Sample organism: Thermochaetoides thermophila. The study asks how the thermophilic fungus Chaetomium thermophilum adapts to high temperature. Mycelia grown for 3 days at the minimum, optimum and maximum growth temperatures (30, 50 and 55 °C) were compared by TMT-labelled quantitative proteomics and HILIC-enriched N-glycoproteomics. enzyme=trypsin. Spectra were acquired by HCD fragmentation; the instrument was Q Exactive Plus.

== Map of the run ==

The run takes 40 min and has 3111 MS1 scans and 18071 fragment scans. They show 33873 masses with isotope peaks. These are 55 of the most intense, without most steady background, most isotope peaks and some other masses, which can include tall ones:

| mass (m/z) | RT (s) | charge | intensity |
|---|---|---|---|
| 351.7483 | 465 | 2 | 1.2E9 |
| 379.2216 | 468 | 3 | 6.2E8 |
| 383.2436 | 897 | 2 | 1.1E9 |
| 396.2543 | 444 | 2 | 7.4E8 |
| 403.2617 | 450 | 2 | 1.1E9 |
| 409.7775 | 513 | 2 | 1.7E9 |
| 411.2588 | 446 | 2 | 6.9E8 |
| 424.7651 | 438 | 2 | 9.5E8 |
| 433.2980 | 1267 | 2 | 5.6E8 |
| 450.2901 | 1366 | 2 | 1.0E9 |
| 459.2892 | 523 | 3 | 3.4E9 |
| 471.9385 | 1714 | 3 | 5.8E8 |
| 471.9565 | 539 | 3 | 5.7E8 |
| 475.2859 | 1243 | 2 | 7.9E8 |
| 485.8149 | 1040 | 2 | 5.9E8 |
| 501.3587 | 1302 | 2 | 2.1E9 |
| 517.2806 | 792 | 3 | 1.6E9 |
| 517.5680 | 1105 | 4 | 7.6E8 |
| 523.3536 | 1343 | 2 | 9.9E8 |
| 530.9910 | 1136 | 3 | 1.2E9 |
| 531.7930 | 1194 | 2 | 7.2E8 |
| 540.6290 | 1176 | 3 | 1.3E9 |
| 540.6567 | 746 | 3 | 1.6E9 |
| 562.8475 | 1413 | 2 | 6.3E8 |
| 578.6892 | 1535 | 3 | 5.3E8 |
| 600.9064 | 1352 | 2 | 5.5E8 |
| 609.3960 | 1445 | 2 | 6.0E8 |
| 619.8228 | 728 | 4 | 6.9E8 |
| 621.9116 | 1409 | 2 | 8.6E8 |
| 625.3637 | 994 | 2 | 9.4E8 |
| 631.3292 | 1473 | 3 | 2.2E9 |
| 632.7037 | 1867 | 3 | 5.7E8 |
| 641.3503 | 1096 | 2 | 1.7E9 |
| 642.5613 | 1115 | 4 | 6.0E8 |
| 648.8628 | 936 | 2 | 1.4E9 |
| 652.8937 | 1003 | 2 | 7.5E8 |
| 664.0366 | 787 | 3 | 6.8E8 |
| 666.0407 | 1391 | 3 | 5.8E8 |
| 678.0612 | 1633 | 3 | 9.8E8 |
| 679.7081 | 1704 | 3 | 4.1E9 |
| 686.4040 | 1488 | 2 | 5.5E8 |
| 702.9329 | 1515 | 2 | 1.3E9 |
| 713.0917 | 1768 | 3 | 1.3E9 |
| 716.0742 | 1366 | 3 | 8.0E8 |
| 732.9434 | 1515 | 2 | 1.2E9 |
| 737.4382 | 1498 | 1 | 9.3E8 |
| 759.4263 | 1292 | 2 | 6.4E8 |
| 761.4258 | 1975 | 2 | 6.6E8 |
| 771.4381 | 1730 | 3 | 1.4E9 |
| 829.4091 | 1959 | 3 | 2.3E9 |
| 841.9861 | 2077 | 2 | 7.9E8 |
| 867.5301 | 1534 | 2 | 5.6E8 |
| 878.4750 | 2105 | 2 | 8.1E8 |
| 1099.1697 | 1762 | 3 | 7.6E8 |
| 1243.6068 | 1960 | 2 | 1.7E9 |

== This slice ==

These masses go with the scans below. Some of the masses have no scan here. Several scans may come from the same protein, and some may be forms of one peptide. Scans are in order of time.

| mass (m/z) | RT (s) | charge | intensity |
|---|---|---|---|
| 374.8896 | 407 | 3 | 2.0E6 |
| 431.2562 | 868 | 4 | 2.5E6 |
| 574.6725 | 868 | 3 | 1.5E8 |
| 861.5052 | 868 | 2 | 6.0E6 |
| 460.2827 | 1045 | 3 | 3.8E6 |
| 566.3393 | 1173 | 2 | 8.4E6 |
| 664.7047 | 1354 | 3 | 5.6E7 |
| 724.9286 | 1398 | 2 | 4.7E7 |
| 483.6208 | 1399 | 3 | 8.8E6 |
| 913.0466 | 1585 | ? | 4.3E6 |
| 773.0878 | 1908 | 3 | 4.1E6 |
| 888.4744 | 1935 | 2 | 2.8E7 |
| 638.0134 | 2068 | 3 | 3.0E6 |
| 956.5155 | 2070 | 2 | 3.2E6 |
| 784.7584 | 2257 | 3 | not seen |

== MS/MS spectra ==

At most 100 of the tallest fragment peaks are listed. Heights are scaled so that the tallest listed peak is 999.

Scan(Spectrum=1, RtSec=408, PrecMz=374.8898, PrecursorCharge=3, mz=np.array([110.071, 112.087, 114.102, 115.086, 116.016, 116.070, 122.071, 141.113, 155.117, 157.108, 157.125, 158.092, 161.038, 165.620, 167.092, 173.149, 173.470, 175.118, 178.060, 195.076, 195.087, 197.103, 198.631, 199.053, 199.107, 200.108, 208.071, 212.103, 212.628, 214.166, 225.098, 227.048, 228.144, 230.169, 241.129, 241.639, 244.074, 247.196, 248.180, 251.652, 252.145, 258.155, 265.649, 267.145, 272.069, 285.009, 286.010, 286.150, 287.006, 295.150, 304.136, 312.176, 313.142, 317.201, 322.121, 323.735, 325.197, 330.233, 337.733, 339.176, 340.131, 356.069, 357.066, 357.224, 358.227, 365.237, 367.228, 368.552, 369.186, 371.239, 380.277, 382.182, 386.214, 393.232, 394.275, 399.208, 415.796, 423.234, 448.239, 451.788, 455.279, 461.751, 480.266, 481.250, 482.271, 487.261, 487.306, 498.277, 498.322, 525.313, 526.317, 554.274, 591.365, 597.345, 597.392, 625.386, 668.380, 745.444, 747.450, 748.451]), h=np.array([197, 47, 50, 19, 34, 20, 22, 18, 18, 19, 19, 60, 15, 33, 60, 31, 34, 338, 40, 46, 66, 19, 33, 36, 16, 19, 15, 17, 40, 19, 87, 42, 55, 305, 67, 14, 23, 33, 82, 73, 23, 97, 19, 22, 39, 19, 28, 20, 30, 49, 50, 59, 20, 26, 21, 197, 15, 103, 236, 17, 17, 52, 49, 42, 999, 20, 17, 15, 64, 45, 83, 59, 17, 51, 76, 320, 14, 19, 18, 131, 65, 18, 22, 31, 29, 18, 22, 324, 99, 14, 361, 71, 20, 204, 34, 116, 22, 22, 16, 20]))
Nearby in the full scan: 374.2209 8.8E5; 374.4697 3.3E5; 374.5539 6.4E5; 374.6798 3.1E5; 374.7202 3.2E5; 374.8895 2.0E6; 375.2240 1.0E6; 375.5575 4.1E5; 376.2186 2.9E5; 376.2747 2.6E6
Matches: {"[+229.1629]-QPAVVSHR": "99%"}
Identified fragments: 110.071 -> imm(H) | 112.087 -> imm(R-NH3) | 157.108 -> y1-H2O | 158.092 -> y1-NH3 | 175.118 -> y1 | 197.103 -> int(SH-CO) | 200.108 -> y3²⁺ | 225.098 -> int(SH) | 230.169 -> tag ion | 241.129 -> y4-NH3²⁺ | 295.150 -> y2-NH3 | 312.176 -> y2 | 330.233 -> a1 | 358.227 -> b1 | 382.182 -> y3-NH3 | 399.208 -> y3 | 423.234 -> int(VVSH) | 455.279 -> b2 | 480.266 -> y4-H2O | 481.250 -> y4-NH3 | 498.277 -> y4 | 498.322 -> a3 | 526.317 -> b3 | 597.345 -> y5 | 597.392 -> a4 | 625.386 -> b4 | 668.380 -> y6

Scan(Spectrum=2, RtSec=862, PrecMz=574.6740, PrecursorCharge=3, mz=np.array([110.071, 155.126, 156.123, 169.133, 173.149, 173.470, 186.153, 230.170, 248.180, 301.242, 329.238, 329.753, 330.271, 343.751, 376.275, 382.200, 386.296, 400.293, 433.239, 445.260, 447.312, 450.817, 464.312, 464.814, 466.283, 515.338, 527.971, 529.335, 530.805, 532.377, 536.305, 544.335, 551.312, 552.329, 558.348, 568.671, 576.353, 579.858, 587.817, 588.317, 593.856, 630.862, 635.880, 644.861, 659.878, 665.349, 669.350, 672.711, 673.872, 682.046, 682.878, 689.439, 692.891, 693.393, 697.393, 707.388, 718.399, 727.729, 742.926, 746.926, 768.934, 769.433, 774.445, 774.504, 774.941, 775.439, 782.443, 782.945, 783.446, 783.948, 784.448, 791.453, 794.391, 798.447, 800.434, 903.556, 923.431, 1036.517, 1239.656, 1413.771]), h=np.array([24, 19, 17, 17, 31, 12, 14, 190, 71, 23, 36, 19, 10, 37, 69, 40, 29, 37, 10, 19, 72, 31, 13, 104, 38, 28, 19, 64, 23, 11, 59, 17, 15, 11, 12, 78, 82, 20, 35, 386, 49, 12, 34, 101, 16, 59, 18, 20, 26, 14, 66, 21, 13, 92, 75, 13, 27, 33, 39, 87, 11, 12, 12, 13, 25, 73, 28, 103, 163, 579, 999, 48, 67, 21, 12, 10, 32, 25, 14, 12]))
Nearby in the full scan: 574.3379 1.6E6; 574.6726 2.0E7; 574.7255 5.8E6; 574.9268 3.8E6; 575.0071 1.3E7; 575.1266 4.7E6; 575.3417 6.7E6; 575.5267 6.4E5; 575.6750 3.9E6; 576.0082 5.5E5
Matches: {"[+229.1629]-VK[+229.1629]LEEEC[+57.0215]K[+229.1629]": "99%"}
Identified fragments: 230.170 -> tag ion | 301.242 -> a1 | 329.238 -> b1 | 343.751 -> b2²⁺ | 376.275 -> y1 | 400.293 -> b3²⁺ | 464.814 -> b4²⁺ | 529.335 -> b5²⁺ | 536.305 -> y2 | 568.671 -> precursor-H2O³⁺ | 593.856 -> b6²⁺ | 665.349 -> y3 | 673.872 -> b7²⁺ | 697.393 -> y7²⁺ | 794.391 -> y4 | 923.431 -> y5 | 1036.517 -> y6

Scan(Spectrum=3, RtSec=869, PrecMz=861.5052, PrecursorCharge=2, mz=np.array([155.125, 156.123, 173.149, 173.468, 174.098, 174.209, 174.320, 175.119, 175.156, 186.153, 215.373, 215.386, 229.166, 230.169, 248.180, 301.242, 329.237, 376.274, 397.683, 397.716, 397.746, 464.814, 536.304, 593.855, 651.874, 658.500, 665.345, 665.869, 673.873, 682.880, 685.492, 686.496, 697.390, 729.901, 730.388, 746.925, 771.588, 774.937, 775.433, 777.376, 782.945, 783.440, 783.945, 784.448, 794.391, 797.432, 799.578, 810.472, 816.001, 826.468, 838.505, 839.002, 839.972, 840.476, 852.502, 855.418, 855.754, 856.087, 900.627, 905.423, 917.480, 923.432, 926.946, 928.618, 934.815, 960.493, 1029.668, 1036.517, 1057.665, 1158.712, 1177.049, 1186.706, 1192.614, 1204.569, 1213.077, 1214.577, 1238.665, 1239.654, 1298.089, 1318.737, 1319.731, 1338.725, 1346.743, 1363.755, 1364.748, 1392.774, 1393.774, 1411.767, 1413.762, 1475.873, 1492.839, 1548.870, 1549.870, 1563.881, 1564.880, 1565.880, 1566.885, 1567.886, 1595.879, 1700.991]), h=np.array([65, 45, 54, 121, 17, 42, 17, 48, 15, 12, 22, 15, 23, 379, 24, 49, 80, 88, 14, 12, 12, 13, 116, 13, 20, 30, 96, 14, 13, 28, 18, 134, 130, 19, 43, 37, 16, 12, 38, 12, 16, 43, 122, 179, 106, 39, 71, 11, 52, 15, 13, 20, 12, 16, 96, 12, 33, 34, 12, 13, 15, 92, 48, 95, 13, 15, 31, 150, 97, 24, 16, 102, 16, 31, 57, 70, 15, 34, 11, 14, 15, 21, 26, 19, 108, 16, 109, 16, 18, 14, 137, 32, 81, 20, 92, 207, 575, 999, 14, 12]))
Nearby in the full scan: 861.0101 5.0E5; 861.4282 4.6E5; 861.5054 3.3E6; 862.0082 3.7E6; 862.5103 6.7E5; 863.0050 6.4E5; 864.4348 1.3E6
The same neutral mass as scan 2, at another charge and at about the same time. Shared peaks include that scan's b7²⁺, y1, y2, y3, y4, y5, y6 and y7²⁺.
Matches: {"[+229.1629]-VK[+229.1629]LEEEC[+57.0215]K[+229.1629]": "99%"}
Identified fragments: 230.169 -> tag ion | 301.242 -> a1 | 329.237 -> b1 | 376.274 -> y1 | 464.814 -> b4²⁺ | 536.304 -> y2 | 593.855 -> b6²⁺ | 658.500 -> a2 | 665.345 -> y3 | 673.873 -> b7²⁺ | 686.496 -> b2 | 697.390 -> y7²⁺ | 771.588 -> a3 | 794.391 -> y4 | 799.578 -> b3 | 852.502 -> precursor-H2O²⁺ | 900.627 -> a4 | 905.423 -> y5-H2O | 923.432 -> y5 | 928.618 -> b4 | 1029.668 -> a5 | 1036.517 -> y6 | 1057.665 -> b5 | 1158.712 -> a6 | 1186.706 -> b6 | 1318.737 -> a7 | 1319.731 -> a7 13C | 1346.743 -> b7 | 1393.774 -> y7

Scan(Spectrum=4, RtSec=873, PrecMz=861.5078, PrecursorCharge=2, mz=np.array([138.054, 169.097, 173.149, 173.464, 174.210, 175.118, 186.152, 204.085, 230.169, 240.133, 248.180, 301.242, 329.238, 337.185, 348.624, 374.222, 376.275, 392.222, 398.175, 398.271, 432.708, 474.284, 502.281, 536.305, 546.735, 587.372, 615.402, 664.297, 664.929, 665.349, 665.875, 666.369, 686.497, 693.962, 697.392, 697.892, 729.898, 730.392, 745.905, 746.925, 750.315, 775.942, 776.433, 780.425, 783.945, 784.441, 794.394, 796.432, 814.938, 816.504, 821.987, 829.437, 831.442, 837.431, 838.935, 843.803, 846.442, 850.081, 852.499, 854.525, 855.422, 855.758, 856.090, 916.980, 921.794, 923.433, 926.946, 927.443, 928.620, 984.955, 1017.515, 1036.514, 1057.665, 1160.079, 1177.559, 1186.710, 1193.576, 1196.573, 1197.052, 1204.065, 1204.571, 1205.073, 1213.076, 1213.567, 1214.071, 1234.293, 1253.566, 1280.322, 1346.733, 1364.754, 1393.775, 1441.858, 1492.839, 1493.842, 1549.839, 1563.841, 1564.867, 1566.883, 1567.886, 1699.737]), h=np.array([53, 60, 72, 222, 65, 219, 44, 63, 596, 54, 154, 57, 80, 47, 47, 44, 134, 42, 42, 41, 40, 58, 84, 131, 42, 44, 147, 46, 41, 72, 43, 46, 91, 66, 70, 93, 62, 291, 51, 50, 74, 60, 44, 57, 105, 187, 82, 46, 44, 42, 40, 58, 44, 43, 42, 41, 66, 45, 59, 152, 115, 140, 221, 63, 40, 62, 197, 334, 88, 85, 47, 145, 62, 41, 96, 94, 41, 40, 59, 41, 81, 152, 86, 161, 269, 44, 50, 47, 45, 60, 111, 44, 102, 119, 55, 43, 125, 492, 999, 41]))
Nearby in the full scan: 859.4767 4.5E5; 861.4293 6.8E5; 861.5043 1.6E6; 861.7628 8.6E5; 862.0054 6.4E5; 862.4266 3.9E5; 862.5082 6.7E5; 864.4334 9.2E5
The same neutral mass as scan 2, in a different charge state and at about the same time. The peaks in common include that scan's b1, y1, y2, y3, y4, y5, y6 and y7²⁺.
Matches: {"[+229.1629]-VK[+229.1629]LEEEC[+57.0215]K[+229.1629]": "90%"}
Identified fragments: 230.169 -> tag ion | 301.242 -> a1 | 329.238 -> b1 | 376.275 -> y1 | 536.305 -> y2 | 665.349 -> y3 | 686.497 -> b2 | 697.392 -> y7²⁺ | 697.892 -> y7²⁺ 13C | 794.394 -> y4 | 852.499 -> precursor-H2O²⁺ | 923.433 -> y5 | 928.620 -> b4 | 1036.514 -> y6 | 1057.665 -> b5 | 1186.710 -> b6 | 1346.733 -> b7 | 1393.775 -> y7

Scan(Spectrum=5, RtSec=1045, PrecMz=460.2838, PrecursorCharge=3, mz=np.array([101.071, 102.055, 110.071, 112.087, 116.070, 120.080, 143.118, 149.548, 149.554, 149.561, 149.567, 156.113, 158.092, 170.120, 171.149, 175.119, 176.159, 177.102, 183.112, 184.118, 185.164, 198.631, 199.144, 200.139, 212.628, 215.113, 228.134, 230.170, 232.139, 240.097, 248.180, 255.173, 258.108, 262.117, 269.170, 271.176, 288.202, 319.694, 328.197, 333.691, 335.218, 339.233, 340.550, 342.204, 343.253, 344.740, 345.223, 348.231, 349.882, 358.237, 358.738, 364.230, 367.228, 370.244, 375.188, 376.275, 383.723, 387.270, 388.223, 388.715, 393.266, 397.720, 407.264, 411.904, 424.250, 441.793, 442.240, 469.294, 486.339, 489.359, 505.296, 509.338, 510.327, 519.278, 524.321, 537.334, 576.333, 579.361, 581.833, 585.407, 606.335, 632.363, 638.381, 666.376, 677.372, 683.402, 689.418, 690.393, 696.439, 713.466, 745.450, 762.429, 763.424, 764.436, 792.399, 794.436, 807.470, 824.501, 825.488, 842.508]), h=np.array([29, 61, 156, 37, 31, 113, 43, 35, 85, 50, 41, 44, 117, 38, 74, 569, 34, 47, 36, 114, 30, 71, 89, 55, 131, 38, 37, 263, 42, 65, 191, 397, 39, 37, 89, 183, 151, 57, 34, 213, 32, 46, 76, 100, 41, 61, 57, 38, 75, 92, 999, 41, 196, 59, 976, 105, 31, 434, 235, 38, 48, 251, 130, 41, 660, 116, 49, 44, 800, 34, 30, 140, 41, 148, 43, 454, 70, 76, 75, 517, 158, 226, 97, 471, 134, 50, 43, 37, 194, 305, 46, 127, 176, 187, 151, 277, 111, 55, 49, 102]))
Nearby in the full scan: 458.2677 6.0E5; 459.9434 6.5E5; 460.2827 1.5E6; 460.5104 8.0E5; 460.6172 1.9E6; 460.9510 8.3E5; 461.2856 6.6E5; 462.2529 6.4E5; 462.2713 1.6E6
Matches: {"[+229.1629]-HGLEQVVVIR": "99%"}
Identified fragments: 101.071 -> imm(Q) | 102.055 -> imm(E) | 110.071 -> imm(H) | 112.087 -> imm(R-NH3) | 158.092 -> y1-NH3 | 171.149 -> int(VV-CO) | 175.119 -> y1 | 184.118 -> b1²⁺ | 199.144 -> int(VV) | 200.139 -> int(QV-CO) | 212.628 -> b2²⁺ | 228.134 -> int(QV) | 230.170 -> tag ion | 240.097 -> int(EQ-H2O) | 258.108 -> int(EQ) | 269.170 -> b3²⁺ | 271.176 -> y2-NH3 | 288.202 -> y2 | 333.691 -> b4²⁺ | 339.233 -> a1 | 367.228 -> b1 | 370.244 -> y3-NH3 | 387.270 -> y3 | 388.715 -> b5-H2O²⁺ | 397.720 -> b5²⁺ | 424.250 -> b2 | 469.294 -> y8-H2O²⁺ | 486.339 -> y4 | 509.338 -> a3 | 537.334 -> b3 | 585.407 -> y5 | 638.381 -> a4 | 666.376 -> b4 | 696.439 -> y6-NH3 | 713.466 -> y6 | 794.436 -> b5 | 824.501 -> y7-H2O | 825.488 -> y7-NH3 | 842.508 -> y7

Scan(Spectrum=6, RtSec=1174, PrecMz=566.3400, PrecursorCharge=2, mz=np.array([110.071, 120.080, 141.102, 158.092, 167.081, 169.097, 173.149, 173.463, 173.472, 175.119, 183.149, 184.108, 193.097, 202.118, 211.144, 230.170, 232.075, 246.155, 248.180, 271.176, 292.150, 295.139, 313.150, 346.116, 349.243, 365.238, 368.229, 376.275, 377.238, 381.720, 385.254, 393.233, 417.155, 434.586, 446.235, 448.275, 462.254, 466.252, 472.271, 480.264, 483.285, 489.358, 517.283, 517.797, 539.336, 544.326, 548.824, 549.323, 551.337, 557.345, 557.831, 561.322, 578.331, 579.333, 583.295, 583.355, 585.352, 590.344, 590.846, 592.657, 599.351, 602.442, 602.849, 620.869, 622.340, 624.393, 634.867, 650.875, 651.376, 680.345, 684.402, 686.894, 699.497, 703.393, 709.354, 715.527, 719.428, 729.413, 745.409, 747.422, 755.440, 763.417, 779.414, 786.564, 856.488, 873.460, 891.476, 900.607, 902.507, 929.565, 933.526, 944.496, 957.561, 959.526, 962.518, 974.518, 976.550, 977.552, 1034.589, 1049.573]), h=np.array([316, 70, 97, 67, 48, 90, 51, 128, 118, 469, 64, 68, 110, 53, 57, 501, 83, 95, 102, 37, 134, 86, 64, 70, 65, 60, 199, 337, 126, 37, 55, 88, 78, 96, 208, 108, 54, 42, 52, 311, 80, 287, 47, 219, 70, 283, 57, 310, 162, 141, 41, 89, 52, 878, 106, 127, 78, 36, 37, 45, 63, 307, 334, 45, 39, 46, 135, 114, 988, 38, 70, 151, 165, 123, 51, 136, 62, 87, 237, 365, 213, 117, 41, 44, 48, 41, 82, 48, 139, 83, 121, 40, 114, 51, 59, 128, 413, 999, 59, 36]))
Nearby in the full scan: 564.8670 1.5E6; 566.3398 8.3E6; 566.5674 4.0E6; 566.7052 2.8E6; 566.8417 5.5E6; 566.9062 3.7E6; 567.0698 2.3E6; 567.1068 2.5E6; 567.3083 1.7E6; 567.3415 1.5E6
Matches: {"[+229.1629]-FATPTPLR": "65%"}
Identified fragments: 120.080 -> imm(F) | 158.092 -> y1-NH3 | 175.119 -> y1 | 230.170 -> tag ion | 271.176 -> y2-NH3 | 349.243 -> a1 | 368.229 -> y3-NH3 | 377.238 -> b1 | 385.254 -> y3 | 448.275 -> b2 | 549.323 -> b3 | 583.355 -> y5 | 684.402 -> y6 | 719.428 -> a5 | 729.413 -> b5-H2O | 747.422 -> b5 | 755.440 -> y7 | 929.565 -> a7 | 957.561 -> b7

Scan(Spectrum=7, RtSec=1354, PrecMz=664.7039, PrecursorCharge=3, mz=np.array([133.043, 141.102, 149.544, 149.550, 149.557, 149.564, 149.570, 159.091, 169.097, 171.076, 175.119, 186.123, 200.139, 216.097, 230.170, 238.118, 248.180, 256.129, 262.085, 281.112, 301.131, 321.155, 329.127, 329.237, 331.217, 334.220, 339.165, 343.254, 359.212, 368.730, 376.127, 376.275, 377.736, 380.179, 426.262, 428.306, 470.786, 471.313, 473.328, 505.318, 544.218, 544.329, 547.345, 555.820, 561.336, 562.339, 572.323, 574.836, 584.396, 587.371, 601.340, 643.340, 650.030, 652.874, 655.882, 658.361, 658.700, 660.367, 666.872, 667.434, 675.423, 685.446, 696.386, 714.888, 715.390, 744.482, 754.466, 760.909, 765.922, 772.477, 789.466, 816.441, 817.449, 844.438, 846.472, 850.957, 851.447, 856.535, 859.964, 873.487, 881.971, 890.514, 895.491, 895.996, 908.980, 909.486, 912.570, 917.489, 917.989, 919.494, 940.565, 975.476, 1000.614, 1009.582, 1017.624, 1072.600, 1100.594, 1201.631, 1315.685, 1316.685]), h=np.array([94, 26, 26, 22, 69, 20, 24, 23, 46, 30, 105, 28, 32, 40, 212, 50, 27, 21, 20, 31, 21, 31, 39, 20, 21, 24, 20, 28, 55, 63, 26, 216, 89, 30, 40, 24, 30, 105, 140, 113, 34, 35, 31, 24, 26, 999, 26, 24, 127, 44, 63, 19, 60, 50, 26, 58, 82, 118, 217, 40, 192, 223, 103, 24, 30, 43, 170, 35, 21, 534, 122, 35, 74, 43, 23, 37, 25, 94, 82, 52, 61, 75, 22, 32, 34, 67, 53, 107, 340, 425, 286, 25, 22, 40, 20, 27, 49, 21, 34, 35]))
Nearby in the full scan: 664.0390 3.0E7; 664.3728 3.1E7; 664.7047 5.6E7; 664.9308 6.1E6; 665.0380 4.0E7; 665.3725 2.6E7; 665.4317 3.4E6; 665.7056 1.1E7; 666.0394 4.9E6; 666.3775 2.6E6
Matches: {"[+229.1629]-ELEGWMK[+229.1629]PTTSVR": "99%"}
Identified fragments: 159.091 -> imm(W) | 175.119 -> y1 | 230.170 -> tag ion | 331.217 -> a1 | 359.212 -> b1 | 574.836 -> y8²⁺ | 601.340 -> b3 | 643.340 -> y6-NH3 | 658.361 -> b4 | 658.700 -> precursor-H2O³⁺ | 660.367 -> y6 | 666.872 -> b7²⁺ | 696.386 -> y10²⁺ | 760.909 -> y11²⁺ | 765.922 -> b9²⁺ | 816.441 -> b10²⁺ | 817.449 -> y12²⁺ | 844.438 -> b5 | 850.957 -> b11-H2O²⁺ | 851.447 -> b11-NH3²⁺ | 859.964 -> b11²⁺ | 975.476 -> b6 | 1017.624 -> y7

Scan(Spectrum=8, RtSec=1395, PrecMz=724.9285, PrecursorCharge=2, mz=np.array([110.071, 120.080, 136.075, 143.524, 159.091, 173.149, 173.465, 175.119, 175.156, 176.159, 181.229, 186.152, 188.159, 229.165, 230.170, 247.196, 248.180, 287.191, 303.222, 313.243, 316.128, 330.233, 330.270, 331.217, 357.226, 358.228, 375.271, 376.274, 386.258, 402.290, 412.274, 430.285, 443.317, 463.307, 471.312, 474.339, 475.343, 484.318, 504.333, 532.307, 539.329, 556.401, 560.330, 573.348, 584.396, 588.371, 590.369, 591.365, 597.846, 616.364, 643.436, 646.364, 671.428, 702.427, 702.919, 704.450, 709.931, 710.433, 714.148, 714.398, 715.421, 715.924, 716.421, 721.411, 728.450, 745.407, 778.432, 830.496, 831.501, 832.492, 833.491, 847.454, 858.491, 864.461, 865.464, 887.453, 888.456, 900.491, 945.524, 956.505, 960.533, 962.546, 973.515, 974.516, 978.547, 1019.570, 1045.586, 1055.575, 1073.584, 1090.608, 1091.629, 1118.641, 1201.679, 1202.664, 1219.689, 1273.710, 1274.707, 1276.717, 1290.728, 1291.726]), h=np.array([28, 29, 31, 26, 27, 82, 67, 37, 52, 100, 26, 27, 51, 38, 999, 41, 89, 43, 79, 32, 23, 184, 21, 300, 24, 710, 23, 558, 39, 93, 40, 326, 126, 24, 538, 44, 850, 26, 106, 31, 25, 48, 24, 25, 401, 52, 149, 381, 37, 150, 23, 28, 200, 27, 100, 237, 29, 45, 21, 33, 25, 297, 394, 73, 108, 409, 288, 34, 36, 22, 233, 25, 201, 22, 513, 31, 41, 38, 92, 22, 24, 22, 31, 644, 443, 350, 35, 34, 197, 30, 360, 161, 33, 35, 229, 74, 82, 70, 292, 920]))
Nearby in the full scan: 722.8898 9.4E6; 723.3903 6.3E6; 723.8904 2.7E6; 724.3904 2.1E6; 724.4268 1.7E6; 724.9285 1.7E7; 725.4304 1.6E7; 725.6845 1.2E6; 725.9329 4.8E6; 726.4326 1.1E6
Matches: {"[+229.1629]-QILSGMDVK[+229.1629]": "99%"}
Identified fragments: 230.170 -> tag ion | 330.233 -> a1 | 358.228 -> b1 | 376.274 -> y1 | 443.317 -> a2 | 471.312 -> b2 | 475.343 -> y2 | 556.401 -> a3 | 573.348 -> y3-NH3 | 584.396 -> b3 | 590.369 -> y3 | 643.436 -> a4 | 671.428 -> b4 | 710.433 -> b5-H2O | 715.924 -> precursor-H2O²⁺ | 716.421 -> precursor-NH3²⁺ | 721.411 -> y4 | 728.450 -> b5 | 778.432 -> y5 | 847.454 -> y6-H2O | 865.464 -> y6 | 956.505 -> b7-H2O | 960.533 -> y7-H2O | 974.516 -> b7 | 978.547 -> y7 | 1045.586 -> a8 | 1055.575 -> b8-H2O | 1073.584 -> b8 | 1091.629 -> y8

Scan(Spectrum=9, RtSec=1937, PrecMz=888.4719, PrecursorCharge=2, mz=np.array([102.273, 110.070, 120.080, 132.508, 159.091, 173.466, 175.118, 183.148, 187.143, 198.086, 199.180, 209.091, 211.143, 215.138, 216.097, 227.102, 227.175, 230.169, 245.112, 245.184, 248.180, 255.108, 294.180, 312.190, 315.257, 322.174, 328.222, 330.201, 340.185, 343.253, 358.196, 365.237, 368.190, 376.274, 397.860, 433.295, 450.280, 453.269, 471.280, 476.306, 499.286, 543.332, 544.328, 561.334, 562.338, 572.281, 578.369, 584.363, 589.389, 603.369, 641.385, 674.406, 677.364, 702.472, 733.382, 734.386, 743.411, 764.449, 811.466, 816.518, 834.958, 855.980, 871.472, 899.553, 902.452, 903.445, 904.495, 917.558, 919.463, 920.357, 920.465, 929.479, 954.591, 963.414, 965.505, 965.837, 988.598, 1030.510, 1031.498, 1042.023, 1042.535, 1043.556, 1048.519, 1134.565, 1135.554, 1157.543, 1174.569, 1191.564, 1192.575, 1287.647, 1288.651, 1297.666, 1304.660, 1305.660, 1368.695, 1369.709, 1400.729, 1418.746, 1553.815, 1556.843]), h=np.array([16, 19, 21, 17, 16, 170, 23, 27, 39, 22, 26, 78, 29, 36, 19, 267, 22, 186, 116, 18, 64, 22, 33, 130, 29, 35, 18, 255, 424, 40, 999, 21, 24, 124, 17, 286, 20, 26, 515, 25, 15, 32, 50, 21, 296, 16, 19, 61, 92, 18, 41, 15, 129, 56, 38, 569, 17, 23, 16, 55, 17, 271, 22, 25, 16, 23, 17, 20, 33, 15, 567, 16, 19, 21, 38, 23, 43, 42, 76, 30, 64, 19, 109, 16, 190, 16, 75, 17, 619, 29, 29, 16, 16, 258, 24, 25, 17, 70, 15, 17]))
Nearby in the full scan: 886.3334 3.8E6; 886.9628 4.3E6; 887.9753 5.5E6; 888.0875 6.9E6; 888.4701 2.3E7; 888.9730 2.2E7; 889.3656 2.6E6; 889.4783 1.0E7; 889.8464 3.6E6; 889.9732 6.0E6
Matches: {"[+42.0106]-TTIILGSQWGDEGK[+229.1629]": "99%"}
Identified fragments: 159.091 -> imm(W) | 187.143 -> int(TI-CO) | 198.086 -> int(SQ-H2O) | 199.180 -> int(II-CO) | 215.138 -> int(TI) | 216.097 -> int(SQ) | 227.102 -> b2-H2O | 227.175 -> int(II) | 230.169 -> tag ion | 245.112 -> b2 | 328.222 -> int(TII) | 330.201 -> a3 | 340.185 -> b3-H2O | 358.196 -> b3 | 376.274 -> y1 | 433.295 -> y2 | 453.269 -> b4-H2O | 471.280 -> b4 | 544.328 -> y3-H2O | 562.338 -> y3 | 584.363 -> b5 | 641.385 -> b6 | 677.364 -> y4 | 734.386 -> y5 | 902.452 -> y6-H2O | 903.445 -> y6-NH3 | 920.465 -> y6 | 1030.510 -> y7-H2O | 1031.498 -> y7-NH3 | 1048.519 -> y7 | 1135.554 -> y8 | 1174.569 -> y9-H2O | 1192.575 -> y9 | 1287.647 -> y10-H2O | 1288.651 -> y10-H2O 13C | 1305.660 -> y10 | 1400.729 -> y11-H2O | 1418.746 -> y11
Probably mixed in: [+229.1629]-IAEEAGAVAVM[+15.9949]ALER/2 at m/z 887.98, with 175.118 -> y1 | 543.332 -> b3 | 743.411 -> b5 | 871.472 -> b7 | 904.495 -> y8

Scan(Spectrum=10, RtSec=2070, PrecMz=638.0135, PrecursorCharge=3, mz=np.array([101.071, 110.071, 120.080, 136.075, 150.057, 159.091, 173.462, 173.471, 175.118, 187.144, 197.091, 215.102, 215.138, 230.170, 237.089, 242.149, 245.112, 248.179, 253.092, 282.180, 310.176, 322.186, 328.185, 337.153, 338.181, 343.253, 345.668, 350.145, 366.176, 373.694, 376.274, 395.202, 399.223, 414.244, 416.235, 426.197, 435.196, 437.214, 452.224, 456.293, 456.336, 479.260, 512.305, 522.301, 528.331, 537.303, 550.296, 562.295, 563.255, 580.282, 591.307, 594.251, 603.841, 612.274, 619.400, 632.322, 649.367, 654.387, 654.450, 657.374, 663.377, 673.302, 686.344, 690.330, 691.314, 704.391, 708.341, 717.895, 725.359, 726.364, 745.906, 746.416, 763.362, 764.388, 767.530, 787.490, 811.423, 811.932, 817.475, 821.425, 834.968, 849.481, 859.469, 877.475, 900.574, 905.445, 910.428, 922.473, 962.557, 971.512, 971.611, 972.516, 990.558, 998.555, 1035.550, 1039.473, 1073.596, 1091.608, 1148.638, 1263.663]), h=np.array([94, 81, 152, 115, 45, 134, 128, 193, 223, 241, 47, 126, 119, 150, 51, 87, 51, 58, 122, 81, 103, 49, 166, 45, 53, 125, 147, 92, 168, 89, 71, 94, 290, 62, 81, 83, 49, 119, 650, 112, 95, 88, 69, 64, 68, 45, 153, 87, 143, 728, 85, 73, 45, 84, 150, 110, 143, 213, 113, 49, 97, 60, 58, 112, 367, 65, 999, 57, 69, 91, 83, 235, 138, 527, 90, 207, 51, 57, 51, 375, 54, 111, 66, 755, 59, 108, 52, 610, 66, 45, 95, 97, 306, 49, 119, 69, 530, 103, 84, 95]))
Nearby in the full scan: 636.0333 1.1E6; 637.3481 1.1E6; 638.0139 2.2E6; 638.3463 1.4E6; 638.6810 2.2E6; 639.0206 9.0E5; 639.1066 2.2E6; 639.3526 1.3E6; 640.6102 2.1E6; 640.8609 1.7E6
Matches: {"[+42.0106]-ATIAIHDLITLQQGGYR": "99%"}
Identified fragments: 101.071 -> imm(Q) | 110.071 -> imm(H) | 136.075 -> imm(Y) | 175.118 -> y1 | 187.144 -> int(TI-CO) | 197.091 -> b2-H2O | 215.102 -> b2 | 215.138 -> int(TI) | 242.149 -> int(LQ) | 253.092 -> int(HD) | 310.176 -> b3-H2O | 322.186 -> int(AIH) | 328.185 -> b3 | 338.181 -> y2 | 366.176 -> int(IHD) | 373.694 -> b7-H2O²⁺ | 395.202 -> y3 | 399.223 -> b4 | 435.196 -> y4-NH3 | 437.214 -> int(AIHD) | 452.224 -> y4 | 479.260 -> int(IHDL) | 512.305 -> b5 | 537.303 -> b10-H2O²⁺ | 563.255 -> y5-NH3 | 580.282 -> y5 | 649.367 -> b6 | 691.314 -> y6-NH3 | 708.341 -> y6 | 764.388 -> b7 | 821.425 -> y7 | 849.481 -> a8 | 859.469 -> b8-H2O | 877.475 -> b8 | 905.445 -> y8-NH3 | 922.473 -> y8 | 990.558 -> b9 | 1035.550 -> y9 | 1073.596 -> b10-H2O | 1091.608 -> b10 | 1148.638 -> y10 | 1263.663 -> y11

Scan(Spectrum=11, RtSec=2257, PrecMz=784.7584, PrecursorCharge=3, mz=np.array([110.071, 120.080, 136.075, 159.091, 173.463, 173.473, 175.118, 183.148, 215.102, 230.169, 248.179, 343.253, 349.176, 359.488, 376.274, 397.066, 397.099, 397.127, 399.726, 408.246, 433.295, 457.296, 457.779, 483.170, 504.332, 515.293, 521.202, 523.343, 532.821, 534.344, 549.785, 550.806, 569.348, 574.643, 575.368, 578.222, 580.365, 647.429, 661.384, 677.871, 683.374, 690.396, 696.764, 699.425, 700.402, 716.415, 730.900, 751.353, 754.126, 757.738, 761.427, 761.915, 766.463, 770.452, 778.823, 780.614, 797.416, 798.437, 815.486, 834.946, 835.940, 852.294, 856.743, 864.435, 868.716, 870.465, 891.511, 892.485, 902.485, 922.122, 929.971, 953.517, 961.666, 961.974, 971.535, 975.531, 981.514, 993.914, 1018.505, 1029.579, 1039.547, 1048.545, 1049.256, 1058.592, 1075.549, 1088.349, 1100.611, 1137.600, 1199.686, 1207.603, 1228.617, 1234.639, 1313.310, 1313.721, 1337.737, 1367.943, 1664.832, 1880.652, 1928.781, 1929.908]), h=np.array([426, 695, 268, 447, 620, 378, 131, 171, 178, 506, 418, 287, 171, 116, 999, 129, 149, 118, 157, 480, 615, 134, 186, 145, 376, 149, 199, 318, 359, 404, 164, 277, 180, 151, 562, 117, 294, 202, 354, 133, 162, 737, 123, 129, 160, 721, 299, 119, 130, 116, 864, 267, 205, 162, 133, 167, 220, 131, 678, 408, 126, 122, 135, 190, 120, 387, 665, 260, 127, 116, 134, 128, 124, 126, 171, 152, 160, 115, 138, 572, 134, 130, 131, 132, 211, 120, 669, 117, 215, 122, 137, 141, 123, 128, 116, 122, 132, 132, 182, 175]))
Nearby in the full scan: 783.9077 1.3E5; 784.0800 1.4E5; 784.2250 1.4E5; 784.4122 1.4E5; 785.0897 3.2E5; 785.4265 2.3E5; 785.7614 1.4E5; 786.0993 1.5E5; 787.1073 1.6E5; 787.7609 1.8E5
Matches: {"[+229.1629]-LPEFVVDAVNFMAN[+0.9840]AQK[+229.1629]": "99%"}
Identified fragments: 120.080 -> imm(F) | 230.169 -> tag ion | 343.253 -> b1 | 376.274 -> y1 | 504.332 -> y2 | 569.348 -> b3 | 575.368 -> y3 | 690.396 -> y4 | 716.415 -> b4 | 761.427 -> y5 | 815.486 -> b5 | 1029.579 -> b7 | 1039.547 -> y7 | 1100.611 -> b8 | 1199.686 -> b9 | 1313.721 -> b10

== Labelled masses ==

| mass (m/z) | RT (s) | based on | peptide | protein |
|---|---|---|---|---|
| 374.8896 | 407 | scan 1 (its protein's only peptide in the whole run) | [+229.1629]-QPAVVSHR | NCS2 (rests on one peptide) |
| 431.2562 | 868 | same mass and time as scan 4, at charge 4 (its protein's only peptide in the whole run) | [+229.1629]-VK[+229.1629]LEEEC[+57.0215]K[+229.1629] | Cytochrome b-c1 complex subunit 6, mitochondrial (G0SA26) (rests on one peptide) |
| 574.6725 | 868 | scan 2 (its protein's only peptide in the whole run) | [+229.1629]-VK[+229.1629]LEEEC[+57.0215]K[+229.1629] | Cytochrome b-c1 complex subunit 6, mitochondrial (G0SA26) (rests on one peptide) |
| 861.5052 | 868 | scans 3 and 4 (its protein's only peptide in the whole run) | [+229.1629]-VK[+229.1629]LEEEC[+57.0215]K[+229.1629] | Cytochrome b-c1 complex subunit 6, mitochondrial (G0SA26) (rests on one peptide) |
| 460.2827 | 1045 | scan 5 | [+229.1629]-HGLEQVVVIR | Acetoacetate-CoA ligase-like protein (G0S6K2) |
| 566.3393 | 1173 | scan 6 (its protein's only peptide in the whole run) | [+229.1629]-FATPTPLR (uncertain) | DUF7143 domain-containing protein (G0S373), if the peptide is right (rests on one peptide) |
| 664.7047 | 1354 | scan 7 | [+229.1629]-ELEGWMK[+229.1629]PTTSVR | Adenylosuccinate synthetase (G0S6I0) |
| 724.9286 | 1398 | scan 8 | [+229.1629]-QILSGMDVK[+229.1629] | Acetoacetate-CoA ligase-like protein (G0S6K2) |
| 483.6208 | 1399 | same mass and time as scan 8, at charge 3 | [+229.1629]-QILSGMDVK[+229.1629] | Acetoacetate-CoA ligase-like protein (G0S6K2) |
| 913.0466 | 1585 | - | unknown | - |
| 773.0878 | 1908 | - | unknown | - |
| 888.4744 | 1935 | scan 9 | [+42.0106]-TTIILGSQWGDEGK[+229.1629] | Adenylosuccinate synthetase (G0S6I0) |
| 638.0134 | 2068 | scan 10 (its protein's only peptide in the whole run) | [+42.0106]-ATIAIHDLITLQQGGYR | Protein kinase domain-containing protein (G0S9U2) (rests on one peptide) |
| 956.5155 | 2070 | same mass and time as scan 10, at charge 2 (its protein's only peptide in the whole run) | [+42.0106]-ATIAIHDLITLQQGGYR | Protein kinase domain-containing protein (G0S9U2) (rests on one peptide) |
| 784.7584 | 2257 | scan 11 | [+229.1629]-LPEFVVDAVNFMAN[+0.9840]AQK[+229.1629] | Adenylosuccinate synthetase (G0S6I0) |

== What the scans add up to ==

- Scans 5 and 8: 2 peptides of Acetoacetate-CoA ligase-like protein (CTHT_0026510, G0S6K2, Chaetomium thermophilum). These scans cover residues 225-234 and 653-661 of its 688 residues.
- Scans 7, 9 and 11: 3 peptides of Adenylosuccinate synthetase (CTHT_0026290, G0S6I0, Chaetomium thermophilum). These scans cover residues 2-15, 194-210 and 372-384 of its 423 residues.